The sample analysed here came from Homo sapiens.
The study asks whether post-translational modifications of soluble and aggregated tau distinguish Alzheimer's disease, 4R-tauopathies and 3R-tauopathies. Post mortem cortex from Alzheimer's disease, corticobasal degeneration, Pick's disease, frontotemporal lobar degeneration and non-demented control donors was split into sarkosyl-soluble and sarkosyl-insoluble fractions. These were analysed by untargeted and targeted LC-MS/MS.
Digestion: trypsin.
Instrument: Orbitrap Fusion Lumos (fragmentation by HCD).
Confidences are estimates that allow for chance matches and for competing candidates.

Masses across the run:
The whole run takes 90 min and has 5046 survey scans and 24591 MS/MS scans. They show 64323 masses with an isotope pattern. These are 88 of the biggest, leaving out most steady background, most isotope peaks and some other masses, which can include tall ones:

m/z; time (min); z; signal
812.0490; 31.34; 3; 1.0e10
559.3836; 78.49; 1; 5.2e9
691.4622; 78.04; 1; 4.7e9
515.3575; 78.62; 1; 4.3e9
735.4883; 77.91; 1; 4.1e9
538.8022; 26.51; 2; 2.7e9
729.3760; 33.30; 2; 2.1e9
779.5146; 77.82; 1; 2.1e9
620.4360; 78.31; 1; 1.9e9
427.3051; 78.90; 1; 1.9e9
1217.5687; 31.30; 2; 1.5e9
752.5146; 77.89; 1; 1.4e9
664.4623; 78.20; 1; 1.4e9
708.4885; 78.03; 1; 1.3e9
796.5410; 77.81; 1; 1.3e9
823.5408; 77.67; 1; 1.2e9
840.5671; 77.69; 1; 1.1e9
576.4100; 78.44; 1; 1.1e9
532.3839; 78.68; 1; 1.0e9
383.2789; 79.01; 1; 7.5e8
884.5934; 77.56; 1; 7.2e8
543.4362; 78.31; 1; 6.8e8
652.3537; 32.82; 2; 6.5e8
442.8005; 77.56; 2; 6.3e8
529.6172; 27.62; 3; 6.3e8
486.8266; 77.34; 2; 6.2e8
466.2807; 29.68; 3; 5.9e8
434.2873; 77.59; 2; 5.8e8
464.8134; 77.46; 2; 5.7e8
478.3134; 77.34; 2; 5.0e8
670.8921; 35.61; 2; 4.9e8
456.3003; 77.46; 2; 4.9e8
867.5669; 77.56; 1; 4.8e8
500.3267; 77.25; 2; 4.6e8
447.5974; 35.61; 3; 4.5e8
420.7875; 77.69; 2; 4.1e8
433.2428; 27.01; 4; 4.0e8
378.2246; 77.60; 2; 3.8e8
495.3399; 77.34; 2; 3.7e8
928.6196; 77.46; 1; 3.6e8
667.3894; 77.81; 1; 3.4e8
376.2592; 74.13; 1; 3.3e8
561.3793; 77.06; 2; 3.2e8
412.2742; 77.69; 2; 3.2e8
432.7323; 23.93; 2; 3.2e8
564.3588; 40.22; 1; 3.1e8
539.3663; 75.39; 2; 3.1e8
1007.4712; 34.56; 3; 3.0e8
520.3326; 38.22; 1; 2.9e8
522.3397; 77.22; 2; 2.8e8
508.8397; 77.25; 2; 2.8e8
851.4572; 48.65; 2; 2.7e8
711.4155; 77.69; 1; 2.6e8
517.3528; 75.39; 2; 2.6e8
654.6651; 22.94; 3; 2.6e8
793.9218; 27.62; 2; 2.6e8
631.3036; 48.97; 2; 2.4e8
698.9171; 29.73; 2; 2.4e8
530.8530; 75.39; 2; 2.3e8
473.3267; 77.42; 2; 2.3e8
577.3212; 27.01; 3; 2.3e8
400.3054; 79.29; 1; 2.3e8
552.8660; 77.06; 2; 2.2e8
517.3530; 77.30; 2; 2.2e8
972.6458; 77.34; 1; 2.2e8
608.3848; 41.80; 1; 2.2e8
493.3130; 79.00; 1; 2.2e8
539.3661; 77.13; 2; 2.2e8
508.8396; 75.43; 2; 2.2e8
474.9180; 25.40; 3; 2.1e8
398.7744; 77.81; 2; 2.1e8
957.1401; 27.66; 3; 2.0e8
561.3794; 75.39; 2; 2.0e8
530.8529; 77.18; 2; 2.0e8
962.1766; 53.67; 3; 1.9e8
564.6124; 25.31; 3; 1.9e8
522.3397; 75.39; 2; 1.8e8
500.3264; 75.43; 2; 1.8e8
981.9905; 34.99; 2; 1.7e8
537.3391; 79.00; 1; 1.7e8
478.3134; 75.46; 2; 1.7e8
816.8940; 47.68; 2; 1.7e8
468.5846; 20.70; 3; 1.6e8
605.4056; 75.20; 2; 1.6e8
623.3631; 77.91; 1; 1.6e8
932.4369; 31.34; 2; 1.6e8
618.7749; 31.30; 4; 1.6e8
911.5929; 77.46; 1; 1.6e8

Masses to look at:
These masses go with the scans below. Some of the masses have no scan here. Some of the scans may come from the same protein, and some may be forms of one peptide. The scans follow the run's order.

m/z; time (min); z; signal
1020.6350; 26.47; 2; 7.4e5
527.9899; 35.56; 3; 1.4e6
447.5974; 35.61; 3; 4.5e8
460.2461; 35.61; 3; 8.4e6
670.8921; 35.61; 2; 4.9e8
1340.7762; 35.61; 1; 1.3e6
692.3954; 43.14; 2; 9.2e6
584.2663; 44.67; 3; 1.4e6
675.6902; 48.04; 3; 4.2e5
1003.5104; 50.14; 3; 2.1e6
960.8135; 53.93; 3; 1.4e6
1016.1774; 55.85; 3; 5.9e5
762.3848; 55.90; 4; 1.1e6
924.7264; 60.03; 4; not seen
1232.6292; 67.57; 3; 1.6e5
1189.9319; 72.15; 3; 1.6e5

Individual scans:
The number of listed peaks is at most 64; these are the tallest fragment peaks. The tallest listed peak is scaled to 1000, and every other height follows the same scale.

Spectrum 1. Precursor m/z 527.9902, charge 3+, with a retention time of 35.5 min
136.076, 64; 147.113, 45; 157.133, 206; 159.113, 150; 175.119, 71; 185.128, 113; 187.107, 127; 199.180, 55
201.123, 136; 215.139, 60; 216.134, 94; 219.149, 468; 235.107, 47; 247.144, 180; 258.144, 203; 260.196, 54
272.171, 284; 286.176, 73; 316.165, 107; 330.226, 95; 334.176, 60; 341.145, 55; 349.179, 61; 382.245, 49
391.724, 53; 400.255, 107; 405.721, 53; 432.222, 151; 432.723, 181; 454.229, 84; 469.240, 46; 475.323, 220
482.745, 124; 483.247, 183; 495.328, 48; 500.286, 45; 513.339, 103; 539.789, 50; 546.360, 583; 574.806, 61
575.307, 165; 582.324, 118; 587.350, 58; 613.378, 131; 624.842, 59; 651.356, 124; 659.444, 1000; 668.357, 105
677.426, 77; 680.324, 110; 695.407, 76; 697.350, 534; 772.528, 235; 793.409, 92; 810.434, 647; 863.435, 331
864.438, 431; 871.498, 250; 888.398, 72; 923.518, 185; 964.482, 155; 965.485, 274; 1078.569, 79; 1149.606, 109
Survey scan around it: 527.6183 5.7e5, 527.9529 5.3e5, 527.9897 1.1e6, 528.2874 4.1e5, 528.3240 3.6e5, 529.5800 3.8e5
Annotation:
m/z 147.11: y1
m/z 157.13: internal-LA-CO
m/z 185.13: internal-LA
m/z 201.12: a2
m/z 216.13: internal-SK
m/z 260.20: y2
m/z 330.23: y6 2+
m/z 341.15: internal-PEN
m/z 349.18: b6 2+
m/z 400.26: internal-LASK
m/z 405.72: b7 2+
m/z 454.23: internal-PENL
m/z 469.24: internal-KPEN
m/z 475.32: y4
m/z 546.36: y5
m/z 613.38: y11 2+
m/z 659.44: y6
m/z 677.43: y12 2+
m/z 680.32: b6-NH3
m/z 697.35: b6
m/z 772.53: y7
m/z 793.41: b7-NH3
m/z 810.43: b7
m/z 923.52: b8
Hits: {"DLKPENLLLASKLK": 0.99}
Another precursor seems to contribute: VFSVAITPDHLEPR [z=3] - y1 175.12, b2 247.14, y2 272.17, b3 334.18, y5 651.36, y7 863.44, y8 964.48

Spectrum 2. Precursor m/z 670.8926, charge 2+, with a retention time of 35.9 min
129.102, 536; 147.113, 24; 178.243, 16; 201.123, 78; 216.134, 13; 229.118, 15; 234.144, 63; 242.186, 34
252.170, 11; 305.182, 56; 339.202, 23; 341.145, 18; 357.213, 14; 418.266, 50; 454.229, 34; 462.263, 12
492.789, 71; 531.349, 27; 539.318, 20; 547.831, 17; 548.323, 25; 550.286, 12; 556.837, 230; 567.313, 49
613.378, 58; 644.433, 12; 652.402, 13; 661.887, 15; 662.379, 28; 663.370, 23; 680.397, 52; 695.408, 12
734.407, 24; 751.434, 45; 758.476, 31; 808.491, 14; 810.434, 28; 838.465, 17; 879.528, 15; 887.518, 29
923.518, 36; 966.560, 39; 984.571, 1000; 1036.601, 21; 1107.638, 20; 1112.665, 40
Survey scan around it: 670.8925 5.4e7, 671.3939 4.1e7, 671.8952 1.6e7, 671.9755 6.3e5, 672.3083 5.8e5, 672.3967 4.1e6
Compared with scan 1, the neutral mass is about 241.18 Da lighter. Shared peaks include scan 1's b7, b8 and y1. Moved by the same mass, divided by the ion's charge: that scan's y4 to 234.14 (y2 here), y5 to 305.18 (y3 here), y6 to 418.27 (y4 here), y7 to 531.35 (y5 here), y11 2+ to 492.79 (y9 2+ here).
Annotation:
m/z 129.10: y1-H2O
m/z 147.11: y1
m/z 201.12: a2
m/z 216.13: y2-H2O
m/z 229.12: b2
m/z 234.14: y2
m/z 242.19: internal-LK
m/z 305.18: y3
m/z 339.20: b3-H2O
m/z 341.15: internal-PEN
m/z 357.21: b3
m/z 418.27: y4
m/z 454.23: internal-PENL
m/z 462.26: b8 2+
m/z 492.79: y9 2+
m/z 531.35: y5
m/z 547.83: y10-H2O 2+
m/z 548.32: y10-NH3 2+
m/z 556.84: y10 2+
m/z 567.31: internal-PENLL
m/z 613.38: y11 2+
m/z 644.43: y6
m/z 661.89: precursor-H2O 2+
m/z 662.38: precursor-NH3 2+
m/z 680.40: internal-PENLLL
m/z 758.48: y7
m/z 810.43: b7
m/z 887.52: y8
m/z 923.52: b8
m/z 966.56: y9-H2O
m/z 984.57: y9
m/z 1036.60: b9
m/z 1107.64: b10
m/z 1112.67: y10
Hits: {"DLKPENLLLASK": 0.99}

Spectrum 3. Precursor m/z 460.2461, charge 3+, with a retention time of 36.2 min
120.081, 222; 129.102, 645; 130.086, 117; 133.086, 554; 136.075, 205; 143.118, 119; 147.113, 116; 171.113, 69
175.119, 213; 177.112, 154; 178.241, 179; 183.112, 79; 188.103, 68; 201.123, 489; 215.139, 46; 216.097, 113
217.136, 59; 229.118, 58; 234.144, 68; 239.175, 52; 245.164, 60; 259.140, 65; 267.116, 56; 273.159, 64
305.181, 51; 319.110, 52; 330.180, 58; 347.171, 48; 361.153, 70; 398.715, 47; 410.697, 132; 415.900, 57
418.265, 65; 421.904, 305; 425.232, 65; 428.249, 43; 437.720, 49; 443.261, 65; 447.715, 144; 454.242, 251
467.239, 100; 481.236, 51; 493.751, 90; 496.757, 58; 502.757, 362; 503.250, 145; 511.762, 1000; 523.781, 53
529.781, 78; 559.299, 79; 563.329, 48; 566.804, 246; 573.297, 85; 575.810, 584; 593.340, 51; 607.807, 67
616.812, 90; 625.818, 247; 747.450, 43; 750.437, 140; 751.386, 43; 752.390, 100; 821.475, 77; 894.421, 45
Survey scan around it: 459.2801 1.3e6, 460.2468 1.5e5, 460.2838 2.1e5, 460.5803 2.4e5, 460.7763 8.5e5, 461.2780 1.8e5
Relative to scan 2, this peptide measures about 37.95 Da heavier. Shared peaks include that scan's b2, y1, y2, y3 and y4. Shifted by that mass, divided by the ion's charge: scan 2's b8 2+ to 481.24, y9 2+ to 511.76, y10 2+ to 575.81.
Annotation:
m/z 129.10: y1-H2O
m/z 130.09: y1-NH3
m/z 147.11: y1
m/z 201.12: a2
m/z 229.12: b2
m/z 234.14: y2
m/z 305.18: y3
m/z 418.27: y4
m/z 421.90: y11 3+
m/z 454.24: precursor-H2O 3+
m/z 481.24: b8 2+
m/z 502.76: y9-H2O 2+
m/z 503.25: y9-NH3 2+
m/z 511.76: y9 2+
m/z 566.80: y10-H2O 2+
m/z 573.30: b10 2+
m/z 575.81: y10 2+
m/z 607.81: b11-H2O 2+
m/z 616.81: b11 2+
Hits: {"DLKPENLLLASK plus a calcium ion in place of two protons (+37.947 Da), site not determined": 0.90}

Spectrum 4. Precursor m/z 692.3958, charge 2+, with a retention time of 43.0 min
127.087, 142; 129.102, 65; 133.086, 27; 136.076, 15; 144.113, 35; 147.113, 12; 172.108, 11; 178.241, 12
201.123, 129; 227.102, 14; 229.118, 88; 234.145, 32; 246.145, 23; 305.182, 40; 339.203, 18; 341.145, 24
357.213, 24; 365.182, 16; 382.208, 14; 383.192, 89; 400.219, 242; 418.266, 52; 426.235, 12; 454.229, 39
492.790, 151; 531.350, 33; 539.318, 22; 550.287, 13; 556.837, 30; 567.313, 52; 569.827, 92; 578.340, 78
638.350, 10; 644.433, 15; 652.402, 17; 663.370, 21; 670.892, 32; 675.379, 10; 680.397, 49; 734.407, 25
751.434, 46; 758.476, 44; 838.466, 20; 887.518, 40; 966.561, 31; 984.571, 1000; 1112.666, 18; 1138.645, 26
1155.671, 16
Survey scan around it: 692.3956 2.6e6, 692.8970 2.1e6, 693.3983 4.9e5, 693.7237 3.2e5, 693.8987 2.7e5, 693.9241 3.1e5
Compared with scan 2, this peptide measures about 43.01 Da heavier. Shared peaks include that scan's y3, y4, y5, y6, y7, y8, y9 and y9 2+. Shifted by that mass, divided by the ion's charge: that scan's b3 to 400.22, y10 to 1155.67, y10 2+ to 578.34.
Annotation:
m/z 129.10: y1-H2O
m/z 147.11: y1
m/z 201.12: a2
m/z 227.10: internal-PE
m/z 229.12: b2
m/z 234.15: y2
m/z 305.18: y3
m/z 341.15: internal-PEN
m/z 382.21: b3-H2O
m/z 383.19: b3-NH3
m/z 400.22: b3
m/z 418.27: y4
m/z 454.23: internal-PENL
m/z 492.79: y9 2+
m/z 531.35: y5
m/z 567.31: b10-NH3 2+
m/z 569.83: y10-NH3 2+
m/z 578.34: y10 2+
m/z 644.43: y6
m/z 680.40: internal-PENLLL
m/z 758.48: y7
m/z 887.52: y8
m/z 966.56: y9-H2O
m/z 984.57: y9
m/z 1138.65: y10-NH3
m/z 1155.67: y10
Hits: {"DLK[+43.0058]PENLLLASK": 0.90}

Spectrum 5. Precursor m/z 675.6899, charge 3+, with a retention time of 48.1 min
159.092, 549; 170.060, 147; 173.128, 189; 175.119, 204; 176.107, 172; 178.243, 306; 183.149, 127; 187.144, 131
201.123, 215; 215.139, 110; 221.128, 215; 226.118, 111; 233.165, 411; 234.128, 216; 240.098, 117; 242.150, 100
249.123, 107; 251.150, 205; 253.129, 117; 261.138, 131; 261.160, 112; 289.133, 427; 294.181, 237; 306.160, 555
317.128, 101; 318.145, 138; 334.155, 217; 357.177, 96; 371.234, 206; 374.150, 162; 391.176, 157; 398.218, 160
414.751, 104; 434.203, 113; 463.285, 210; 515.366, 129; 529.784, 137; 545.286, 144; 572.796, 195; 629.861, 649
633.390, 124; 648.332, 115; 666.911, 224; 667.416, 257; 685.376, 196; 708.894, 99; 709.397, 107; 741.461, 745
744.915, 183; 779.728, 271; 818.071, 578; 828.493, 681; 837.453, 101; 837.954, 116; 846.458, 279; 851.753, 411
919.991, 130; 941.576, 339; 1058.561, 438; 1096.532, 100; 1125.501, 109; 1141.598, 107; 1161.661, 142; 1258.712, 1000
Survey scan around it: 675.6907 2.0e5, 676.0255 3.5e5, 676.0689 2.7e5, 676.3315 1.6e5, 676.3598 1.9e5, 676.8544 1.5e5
Annotation:
m/z 159.09: imm. W
m/z 173.13: internal-LS-CO
m/z 201.12: internal-LS
m/z 306.16: a2
m/z 318.15: internal-PGY
m/z 334.16: b2
m/z 371.23: y6 2+
m/z 391.18: b3
m/z 414.75: y7 2+
m/z 515.37: y4
m/z 629.86: y11 2+
m/z 708.89: y13 2+
m/z 709.40: y13 2+ 13C
m/z 741.46: y6
m/z 828.49: y7
m/z 837.45: y16-H2O 2+
m/z 837.95: y16-H2O 2+ 13C
m/z 846.46: y16 2+
m/z 919.99: y17 2+
m/z 941.58: y8
m/z 1161.66: y10
m/z 1258.71: y11
Hits: {"WFGFAGTPGYLSPEVLRK": 0.99}

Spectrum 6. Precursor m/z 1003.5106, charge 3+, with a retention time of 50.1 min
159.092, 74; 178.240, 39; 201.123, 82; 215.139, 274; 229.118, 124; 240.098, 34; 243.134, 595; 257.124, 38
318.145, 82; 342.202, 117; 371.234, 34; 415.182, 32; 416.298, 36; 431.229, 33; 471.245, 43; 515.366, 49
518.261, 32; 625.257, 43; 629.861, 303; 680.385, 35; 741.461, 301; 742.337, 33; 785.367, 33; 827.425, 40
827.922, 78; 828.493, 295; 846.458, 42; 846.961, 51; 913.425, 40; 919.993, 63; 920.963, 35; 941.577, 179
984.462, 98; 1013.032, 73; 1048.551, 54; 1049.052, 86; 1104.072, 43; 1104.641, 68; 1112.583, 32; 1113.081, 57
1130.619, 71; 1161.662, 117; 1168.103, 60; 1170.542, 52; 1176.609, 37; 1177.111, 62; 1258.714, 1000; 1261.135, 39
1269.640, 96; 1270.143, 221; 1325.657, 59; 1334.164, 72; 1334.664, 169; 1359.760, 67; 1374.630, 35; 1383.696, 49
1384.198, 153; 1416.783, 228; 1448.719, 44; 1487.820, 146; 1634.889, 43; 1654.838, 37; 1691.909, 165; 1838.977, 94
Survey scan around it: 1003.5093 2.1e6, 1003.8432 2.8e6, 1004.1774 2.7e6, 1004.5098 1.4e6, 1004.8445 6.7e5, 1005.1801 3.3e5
Compared with scan 5, this peptide measures about 983.46 Da heavier. The peaks in common include that scan's y6 2+, y7, y8, y10, y11, y11 2+, y16 2+ and y17 2+. Shifted by that mass: scan 5's b3 to 1374.63 (b12 here).
Annotation:
m/z 159.09: imm. W
m/z 201.12: internal-LS
m/z 215.14: a2
m/z 229.12: internal-EV
m/z 243.13: b2
m/z 257.12: internal-QQ
m/z 318.15: internal-PGY
m/z 342.20: b3
m/z 371.23: y6 2+
m/z 415.18: internal-EVEG
m/z 416.30: y3
m/z 431.23: internal-PGYL
m/z 471.25: b4
m/z 515.37: y4
m/z 518.26: internal-PGYLS
m/z 629.86: y11 2+
m/z 680.39: y12 2+
m/z 741.46: y6
m/z 785.37: b7
m/z 828.49: y7
m/z 846.46: y16 2+
m/z 846.96: y16 2+ 13C
m/z 913.43: b8
m/z 919.99: y17 2+
m/z 941.58: y8
m/z 984.46: b9
m/z 1013.03: y18 2+
m/z 1048.55: y19 2+
m/z 1049.05: y19 2+ 13C
m/z 1104.07: y20-NH3 2+
m/z 1104.64: y9
m/z 1112.58: y20 2+
m/z 1113.08: y20 2+ 13C
m/z 1161.66: y10
m/z 1168.10: y21-NH3 2+
m/z 1170.54: b10
m/z 1176.61: y21 2+
m/z 1177.11: y21 2+ 13C
m/z 1258.71: y11
m/z 1261.14: y23-NH3 2+
m/z 1269.64: y23 2+
m/z 1270.14: y23 2+ 13C
m/z 1325.66: y24-NH3 2+
m/z 1334.16: y24 2+
m/z 1334.66: y24 2+ 13C
m/z 1359.76: y12
m/z 1374.63: b12
m/z 1383.70: y25 2+
m/z 1384.20: y25 2+ 13C
m/z 1416.78: y13
m/z 1487.82: y14
m/z 1634.89: y15
m/z 1691.91: y16
m/z 1838.98: y17
Hits: {"IEVEGEQQAWFGFAGTPGYLSPEVLRK": 0.99}

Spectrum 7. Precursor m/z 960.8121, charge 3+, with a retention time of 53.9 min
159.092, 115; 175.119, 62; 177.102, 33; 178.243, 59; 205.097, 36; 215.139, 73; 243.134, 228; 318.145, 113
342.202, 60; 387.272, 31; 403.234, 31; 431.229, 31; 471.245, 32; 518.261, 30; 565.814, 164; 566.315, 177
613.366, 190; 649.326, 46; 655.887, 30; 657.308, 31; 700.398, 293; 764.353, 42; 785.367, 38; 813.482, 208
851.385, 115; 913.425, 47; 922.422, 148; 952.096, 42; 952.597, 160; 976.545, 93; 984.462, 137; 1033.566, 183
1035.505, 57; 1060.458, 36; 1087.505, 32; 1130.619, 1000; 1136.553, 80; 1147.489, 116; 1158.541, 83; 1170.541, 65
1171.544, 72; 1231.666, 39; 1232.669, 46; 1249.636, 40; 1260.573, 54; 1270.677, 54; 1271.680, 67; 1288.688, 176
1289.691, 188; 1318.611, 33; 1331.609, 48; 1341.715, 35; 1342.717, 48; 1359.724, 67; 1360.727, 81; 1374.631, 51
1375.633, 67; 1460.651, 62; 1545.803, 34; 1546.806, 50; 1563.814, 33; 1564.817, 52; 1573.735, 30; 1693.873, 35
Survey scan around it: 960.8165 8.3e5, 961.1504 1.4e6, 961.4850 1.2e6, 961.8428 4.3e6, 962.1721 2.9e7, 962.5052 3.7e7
Against scan 6, this peptide measures about 128.10 Da lighter. The peaks in common include scan 6's b2, b3, b4, b7, b8, b9, b10 and b12. Moved by the same mass: scan 6's y4 to 387.27 (y3 here), y6 to 613.37 (y5 here), y7 to 700.40 (y6 here), y8 to 813.48 (y7 here), y9 to 976.55 (y8 here).
Annotation:
m/z 159.09: imm. W
m/z 175.12: y1
m/z 177.10: internal-FG-CO
m/z 205.10: internal-FG
m/z 215.14: a2
m/z 243.13: b2
m/z 318.15: internal-PGY
m/z 342.20: b3
m/z 387.27: y3
m/z 431.23: internal-PGYL
m/z 471.25: b4
m/z 518.26: internal-PGYLS
m/z 565.81: y10 2+
m/z 566.32: y10 2+ 13C
m/z 613.37: y5
m/z 657.31: b6
m/z 700.40: y6
m/z 785.37: b7
m/z 813.48: y7
m/z 913.43: b8
m/z 976.55: y8
m/z 984.46: b9
m/z 1033.57: y9
m/z 1130.62: y10
m/z 1170.54: b10
m/z 1171.54: b10 13C
m/z 1231.67: y11
m/z 1232.67: y11 13C
m/z 1270.68: y12-H2O
m/z 1271.68: y12-H2O 13C
m/z 1288.69: y12
m/z 1289.69: y12 13C
m/z 1341.72: y13-H2O
m/z 1342.72: y13-H2O 13C
m/z 1359.72: y13
m/z 1360.73: y13 13C
m/z 1374.63: b12
m/z 1375.63: b12 13C
m/z 1545.80: y15-H2O
m/z 1546.81: y15-H2O 13C
m/z 1563.81: y15
m/z 1564.82: y15 13C
Hits: {"IEVEGEQQAWFGFAGTPGYLSPEVLR": 0.99}

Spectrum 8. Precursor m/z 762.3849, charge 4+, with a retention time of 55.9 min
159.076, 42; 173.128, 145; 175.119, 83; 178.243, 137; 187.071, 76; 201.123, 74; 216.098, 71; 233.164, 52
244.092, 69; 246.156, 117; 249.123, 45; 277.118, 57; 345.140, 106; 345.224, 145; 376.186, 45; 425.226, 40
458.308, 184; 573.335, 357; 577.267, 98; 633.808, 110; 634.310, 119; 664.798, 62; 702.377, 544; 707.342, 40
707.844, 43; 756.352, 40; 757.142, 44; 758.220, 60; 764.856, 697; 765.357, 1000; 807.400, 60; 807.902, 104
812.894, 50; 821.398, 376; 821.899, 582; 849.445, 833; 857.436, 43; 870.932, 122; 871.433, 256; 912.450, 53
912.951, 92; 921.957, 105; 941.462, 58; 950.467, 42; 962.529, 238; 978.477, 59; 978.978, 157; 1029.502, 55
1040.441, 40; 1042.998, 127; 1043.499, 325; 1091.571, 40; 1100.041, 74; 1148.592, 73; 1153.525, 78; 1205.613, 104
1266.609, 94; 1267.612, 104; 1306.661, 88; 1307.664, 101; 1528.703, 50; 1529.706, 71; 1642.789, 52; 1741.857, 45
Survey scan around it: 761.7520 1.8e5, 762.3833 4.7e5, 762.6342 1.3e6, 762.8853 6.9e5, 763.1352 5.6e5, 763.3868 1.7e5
Annotation:
m/z 159.08: internal-TG
m/z 173.13: a2
m/z 175.12: y1
m/z 187.07: internal-EG
m/z 201.12: b2
m/z 216.10: internal-TGG
m/z 244.09: internal-GGE
m/z 246.16: y2
m/z 249.12: internal-FE-CO
m/z 277.12: internal-FE
m/z 345.14: internal-TGGE
m/z 345.22: y3
m/z 376.19: internal-IFD
m/z 425.23: y7 2+
m/z 458.31: y4
m/z 573.34: y5
m/z 577.27: b10 2+
m/z 633.81: b11 2+
m/z 634.31: b11 2+ 13C
m/z 702.38: y6
m/z 707.34: b12 2+
m/z 707.84: b12 2+ 13C
m/z 764.86: b13 2+
m/z 765.36: b13 2+ 13C
m/z 821.40: b14 2+
m/z 821.90: b14 2+ 13C
m/z 849.45: y7
m/z 870.93: b15 2+
m/z 912.45: b16-H2O 2+
m/z 912.95: b16-H2O 2+ 13C
m/z 962.53: y8
m/z 978.48: b18 2+
m/z 1040.44: b9
m/z 1043.00: b19 2+
m/z 1091.57: y9
m/z 1148.59: y10
m/z 1153.53: b10
m/z 1205.61: y11
m/z 1266.61: b11
m/z 1267.61: b11 13C
m/z 1306.66: y12
m/z 1307.66: y12 13C
m/z 1528.70: b13
m/z 1529.71: b13 13C
Hits: {"SISEEGHHYLIFDLVTGGELFEDIVAR": 0.99}

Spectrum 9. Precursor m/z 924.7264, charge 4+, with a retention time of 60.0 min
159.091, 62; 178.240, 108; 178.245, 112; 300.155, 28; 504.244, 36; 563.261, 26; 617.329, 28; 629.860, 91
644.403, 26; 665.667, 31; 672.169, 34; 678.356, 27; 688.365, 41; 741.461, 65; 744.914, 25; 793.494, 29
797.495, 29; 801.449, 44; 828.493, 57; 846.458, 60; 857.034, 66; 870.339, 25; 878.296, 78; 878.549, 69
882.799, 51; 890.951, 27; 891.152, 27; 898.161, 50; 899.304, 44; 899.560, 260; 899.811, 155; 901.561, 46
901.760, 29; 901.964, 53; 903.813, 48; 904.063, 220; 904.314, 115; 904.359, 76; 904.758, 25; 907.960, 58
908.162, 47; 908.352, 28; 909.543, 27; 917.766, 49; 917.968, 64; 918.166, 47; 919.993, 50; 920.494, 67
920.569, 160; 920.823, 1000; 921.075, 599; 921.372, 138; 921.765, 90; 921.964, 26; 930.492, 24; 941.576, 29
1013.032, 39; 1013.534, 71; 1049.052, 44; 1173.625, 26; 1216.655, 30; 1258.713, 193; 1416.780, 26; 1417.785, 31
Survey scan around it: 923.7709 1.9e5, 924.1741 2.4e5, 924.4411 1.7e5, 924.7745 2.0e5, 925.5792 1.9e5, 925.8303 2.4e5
Relative to scan 6, the neutral mass is about 687.37 Da heavier. Recurring here: that scan's y7, y8, y11, y11 2+, y13, y16 2+, y17 2+ and y18 2+. Shifted by that mass: scan 6's b2 to 930.49 (b9 here).
Annotation:
m/z 159.09: imm. W
m/z 300.16: b3
m/z 504.24: b5
m/z 617.33: b6
m/z 629.86: y11 2+
m/z 644.40: y5
m/z 688.37: b7
m/z 741.46: y6
m/z 801.45: b8
m/z 828.49: y7
m/z 846.46: y16 2+
m/z 919.99: y17 2+
m/z 920.49: y17 2+ 13C
m/z 930.49: b9
m/z 941.58: y8
m/z 1013.03: y18 2+
m/z 1013.53: y18 2+ 13C
m/z 1258.71: y11
m/z 1416.78: y13
m/z 1417.79: y13 13C
Hits: {"LADFGLAIEVEGEQQAWFGFAGTPGYLSPEVLRK": 0.85}

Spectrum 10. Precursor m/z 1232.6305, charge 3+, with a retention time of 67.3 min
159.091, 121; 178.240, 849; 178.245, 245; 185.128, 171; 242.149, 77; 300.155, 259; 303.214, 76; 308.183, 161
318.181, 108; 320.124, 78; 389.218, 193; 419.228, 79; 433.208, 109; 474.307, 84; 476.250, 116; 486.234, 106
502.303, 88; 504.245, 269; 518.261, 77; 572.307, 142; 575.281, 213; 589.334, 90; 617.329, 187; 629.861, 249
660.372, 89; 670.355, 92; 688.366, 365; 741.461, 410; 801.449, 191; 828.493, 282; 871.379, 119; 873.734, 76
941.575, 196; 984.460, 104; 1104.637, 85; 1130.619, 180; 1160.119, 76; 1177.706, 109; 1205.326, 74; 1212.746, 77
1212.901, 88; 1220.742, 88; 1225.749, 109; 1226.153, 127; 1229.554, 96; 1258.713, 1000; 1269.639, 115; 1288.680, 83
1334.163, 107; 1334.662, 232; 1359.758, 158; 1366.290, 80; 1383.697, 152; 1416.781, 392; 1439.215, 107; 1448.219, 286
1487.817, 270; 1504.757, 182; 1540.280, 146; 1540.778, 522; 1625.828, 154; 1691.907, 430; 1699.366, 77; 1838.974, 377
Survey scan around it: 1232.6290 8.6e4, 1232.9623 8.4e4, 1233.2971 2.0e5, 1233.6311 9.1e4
Same neutral mass as scan 9, at another charge, but 7 min later. The peaks in common include that scan's b7, b8, y6, y7, y8, y11, y11 2+ and y13.
Annotation:
m/z 159.09: imm. W
m/z 185.13: b2
m/z 242.15: internal-GLA
m/z 300.16: b3
m/z 303.21: y2
m/z 318.18: internal-FGL
m/z 320.12: internal-DFG
m/z 389.22: internal-FGLA
m/z 433.21: internal-DFGL
m/z 476.25: a5
m/z 486.23: b5-H2O
m/z 504.25: b5
m/z 518.26: internal-PGYLS
m/z 589.33: a6
m/z 617.33: b6
m/z 629.86: y11 2+
m/z 660.37: a7
m/z 670.36: b7-H2O
m/z 688.37: b7
m/z 741.46: y6
m/z 801.45: b8
m/z 828.49: y7
m/z 941.58: y8
m/z 1104.64: y9
m/z 1258.71: y11
m/z 1269.64: y23 2+
m/z 1334.16: y24 2+
m/z 1334.66: y24 2+ 13C
m/z 1359.76: y12
m/z 1383.70: y25 2+
m/z 1416.78: y13
m/z 1439.22: y26-H2O 2+
m/z 1448.22: y26 2+
m/z 1487.82: y14
m/z 1504.76: y27 2+
m/z 1540.28: y28 2+
m/z 1540.78: y28 2+ 13C
m/z 1691.91: y16
m/z 1838.97: y17
Hits: {"LADFGLAIEVEGEQQAWFGFAGTPGYLSPEVLRK": 0.99}

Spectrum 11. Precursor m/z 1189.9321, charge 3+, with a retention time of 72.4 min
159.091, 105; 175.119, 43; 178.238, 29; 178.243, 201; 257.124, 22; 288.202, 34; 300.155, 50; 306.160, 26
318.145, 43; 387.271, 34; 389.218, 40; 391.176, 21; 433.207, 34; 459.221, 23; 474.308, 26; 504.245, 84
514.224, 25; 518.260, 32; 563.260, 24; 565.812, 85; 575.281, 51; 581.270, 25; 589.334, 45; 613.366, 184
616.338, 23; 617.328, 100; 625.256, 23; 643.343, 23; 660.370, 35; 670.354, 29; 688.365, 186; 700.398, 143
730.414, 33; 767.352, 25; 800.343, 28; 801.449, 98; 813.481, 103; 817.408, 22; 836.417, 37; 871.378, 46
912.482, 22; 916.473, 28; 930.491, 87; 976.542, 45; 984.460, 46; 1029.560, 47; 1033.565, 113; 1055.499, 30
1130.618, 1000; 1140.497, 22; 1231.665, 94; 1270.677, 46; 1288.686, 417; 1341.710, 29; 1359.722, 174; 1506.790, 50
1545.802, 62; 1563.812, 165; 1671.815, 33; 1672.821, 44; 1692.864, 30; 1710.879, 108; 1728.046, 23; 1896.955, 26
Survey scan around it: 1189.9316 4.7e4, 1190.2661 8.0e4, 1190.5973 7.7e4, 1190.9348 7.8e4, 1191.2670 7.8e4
Against scan 10, this peptide measures about 128.10 Da lighter. Shared peaks include scan 10's b3, b5, b6, b7 and b8. Shifted by that mass: that scan's y2 to 175.12 (y1 here), y6 to 613.37 (y5 here), y7 to 700.40 (y6 here), y8 to 813.48 (y7 here), y9 to 976.54 (y8 here).
Annotation:
m/z 159.09: imm. W
m/z 175.12: y1
m/z 257.12: internal-QQ
m/z 288.20: y2
m/z 300.16: b3
m/z 318.15: internal-PGY
m/z 387.27: y3
m/z 389.22: internal-FGLA
m/z 391.18: internal-WFG
m/z 433.21: internal-DFGL
m/z 504.25: b5
m/z 518.26: internal-PGYLS
m/z 565.81: y10 2+
m/z 589.33: a6
m/z 613.37: y5
m/z 616.34: y11 2+
m/z 617.33: b6
m/z 660.37: a7
m/z 670.35: b7-H2O
m/z 688.37: b7
m/z 700.40: y6
m/z 801.45: b8
m/z 813.48: y7
m/z 912.48: b9-H2O
m/z 930.49: b9
m/z 976.54: y8
m/z 1029.56: b10
m/z 1033.57: y9
m/z 1130.62: y10
m/z 1231.67: y11
m/z 1270.68: y12-H2O
m/z 1288.69: y12
m/z 1341.71: y13-H2O
m/z 1359.72: y13
m/z 1506.79: y14
m/z 1545.80: y15-H2O
m/z 1563.81: y15
m/z 1671.82: b16
m/z 1672.82: b16 13C
m/z 1692.86: y16-H2O
m/z 1710.88: y16
m/z 1896.96: y17
Hits: {"LADFGLAIEVEGEQQAWFGFAGTPGYLSPEVLR": 0.99}

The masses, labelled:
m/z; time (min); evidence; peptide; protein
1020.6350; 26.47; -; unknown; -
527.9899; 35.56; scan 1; DLKPENLLLASKLK; CAMK2A
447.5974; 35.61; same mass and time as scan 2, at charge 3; DLKPENLLLASK; CAMK2A (or a close relative)
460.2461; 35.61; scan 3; DLKPENLLLASK, carrying a calcium ion in place of two protons (+37.947 Da) at an undetermined site; CAMK2A (or a close relative)
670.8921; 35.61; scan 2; DLKPENLLLASK; CAMK2A (or a close relative)
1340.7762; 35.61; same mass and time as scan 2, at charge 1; DLKPENLLLASK; CAMK2A (or a close relative)
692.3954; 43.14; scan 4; DLK[+43.0058]PENLLLASK; CAMK2A (or a close relative)
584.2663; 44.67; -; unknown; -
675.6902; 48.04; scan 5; WFGFAGTPGYLSPEVLRK; CAMK2A (or a close relative)
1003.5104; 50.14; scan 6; IEVEGEQQAWFGFAGTPGYLSPEVLRK; CAMK2A
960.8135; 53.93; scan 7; IEVEGEQQAWFGFAGTPGYLSPEVLR; CAMK2A
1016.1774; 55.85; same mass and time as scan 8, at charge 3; SISEEGHHYLIFDLVTGGELFEDIVAR; CAMK2A
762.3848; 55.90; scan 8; SISEEGHHYLIFDLVTGGELFEDIVAR; CAMK2A
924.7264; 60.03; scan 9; LADFGLAIEVEGEQQAWFGFAGTPGYLSPEVLRK; CAMK2A
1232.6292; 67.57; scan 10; LADFGLAIEVEGEQQAWFGFAGTPGYLSPEVLRK; CAMK2A
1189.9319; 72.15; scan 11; LADFGLAIEVEGEQQAWFGFAGTPGYLSPEVLR; CAMK2A

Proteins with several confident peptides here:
- Scans 1, 2, 3, 4, 5, 6, 7, 8, 9, 10 and 11: 8 peptides of Calcium/calmodulin-dependent protein kinase type II subunit alpha (CAMK2A, Q9UQM7). These scans cover residues 78-104, 135-148 and 154-187 of its 478 residues. 2 of the peptides could also come from a close relative.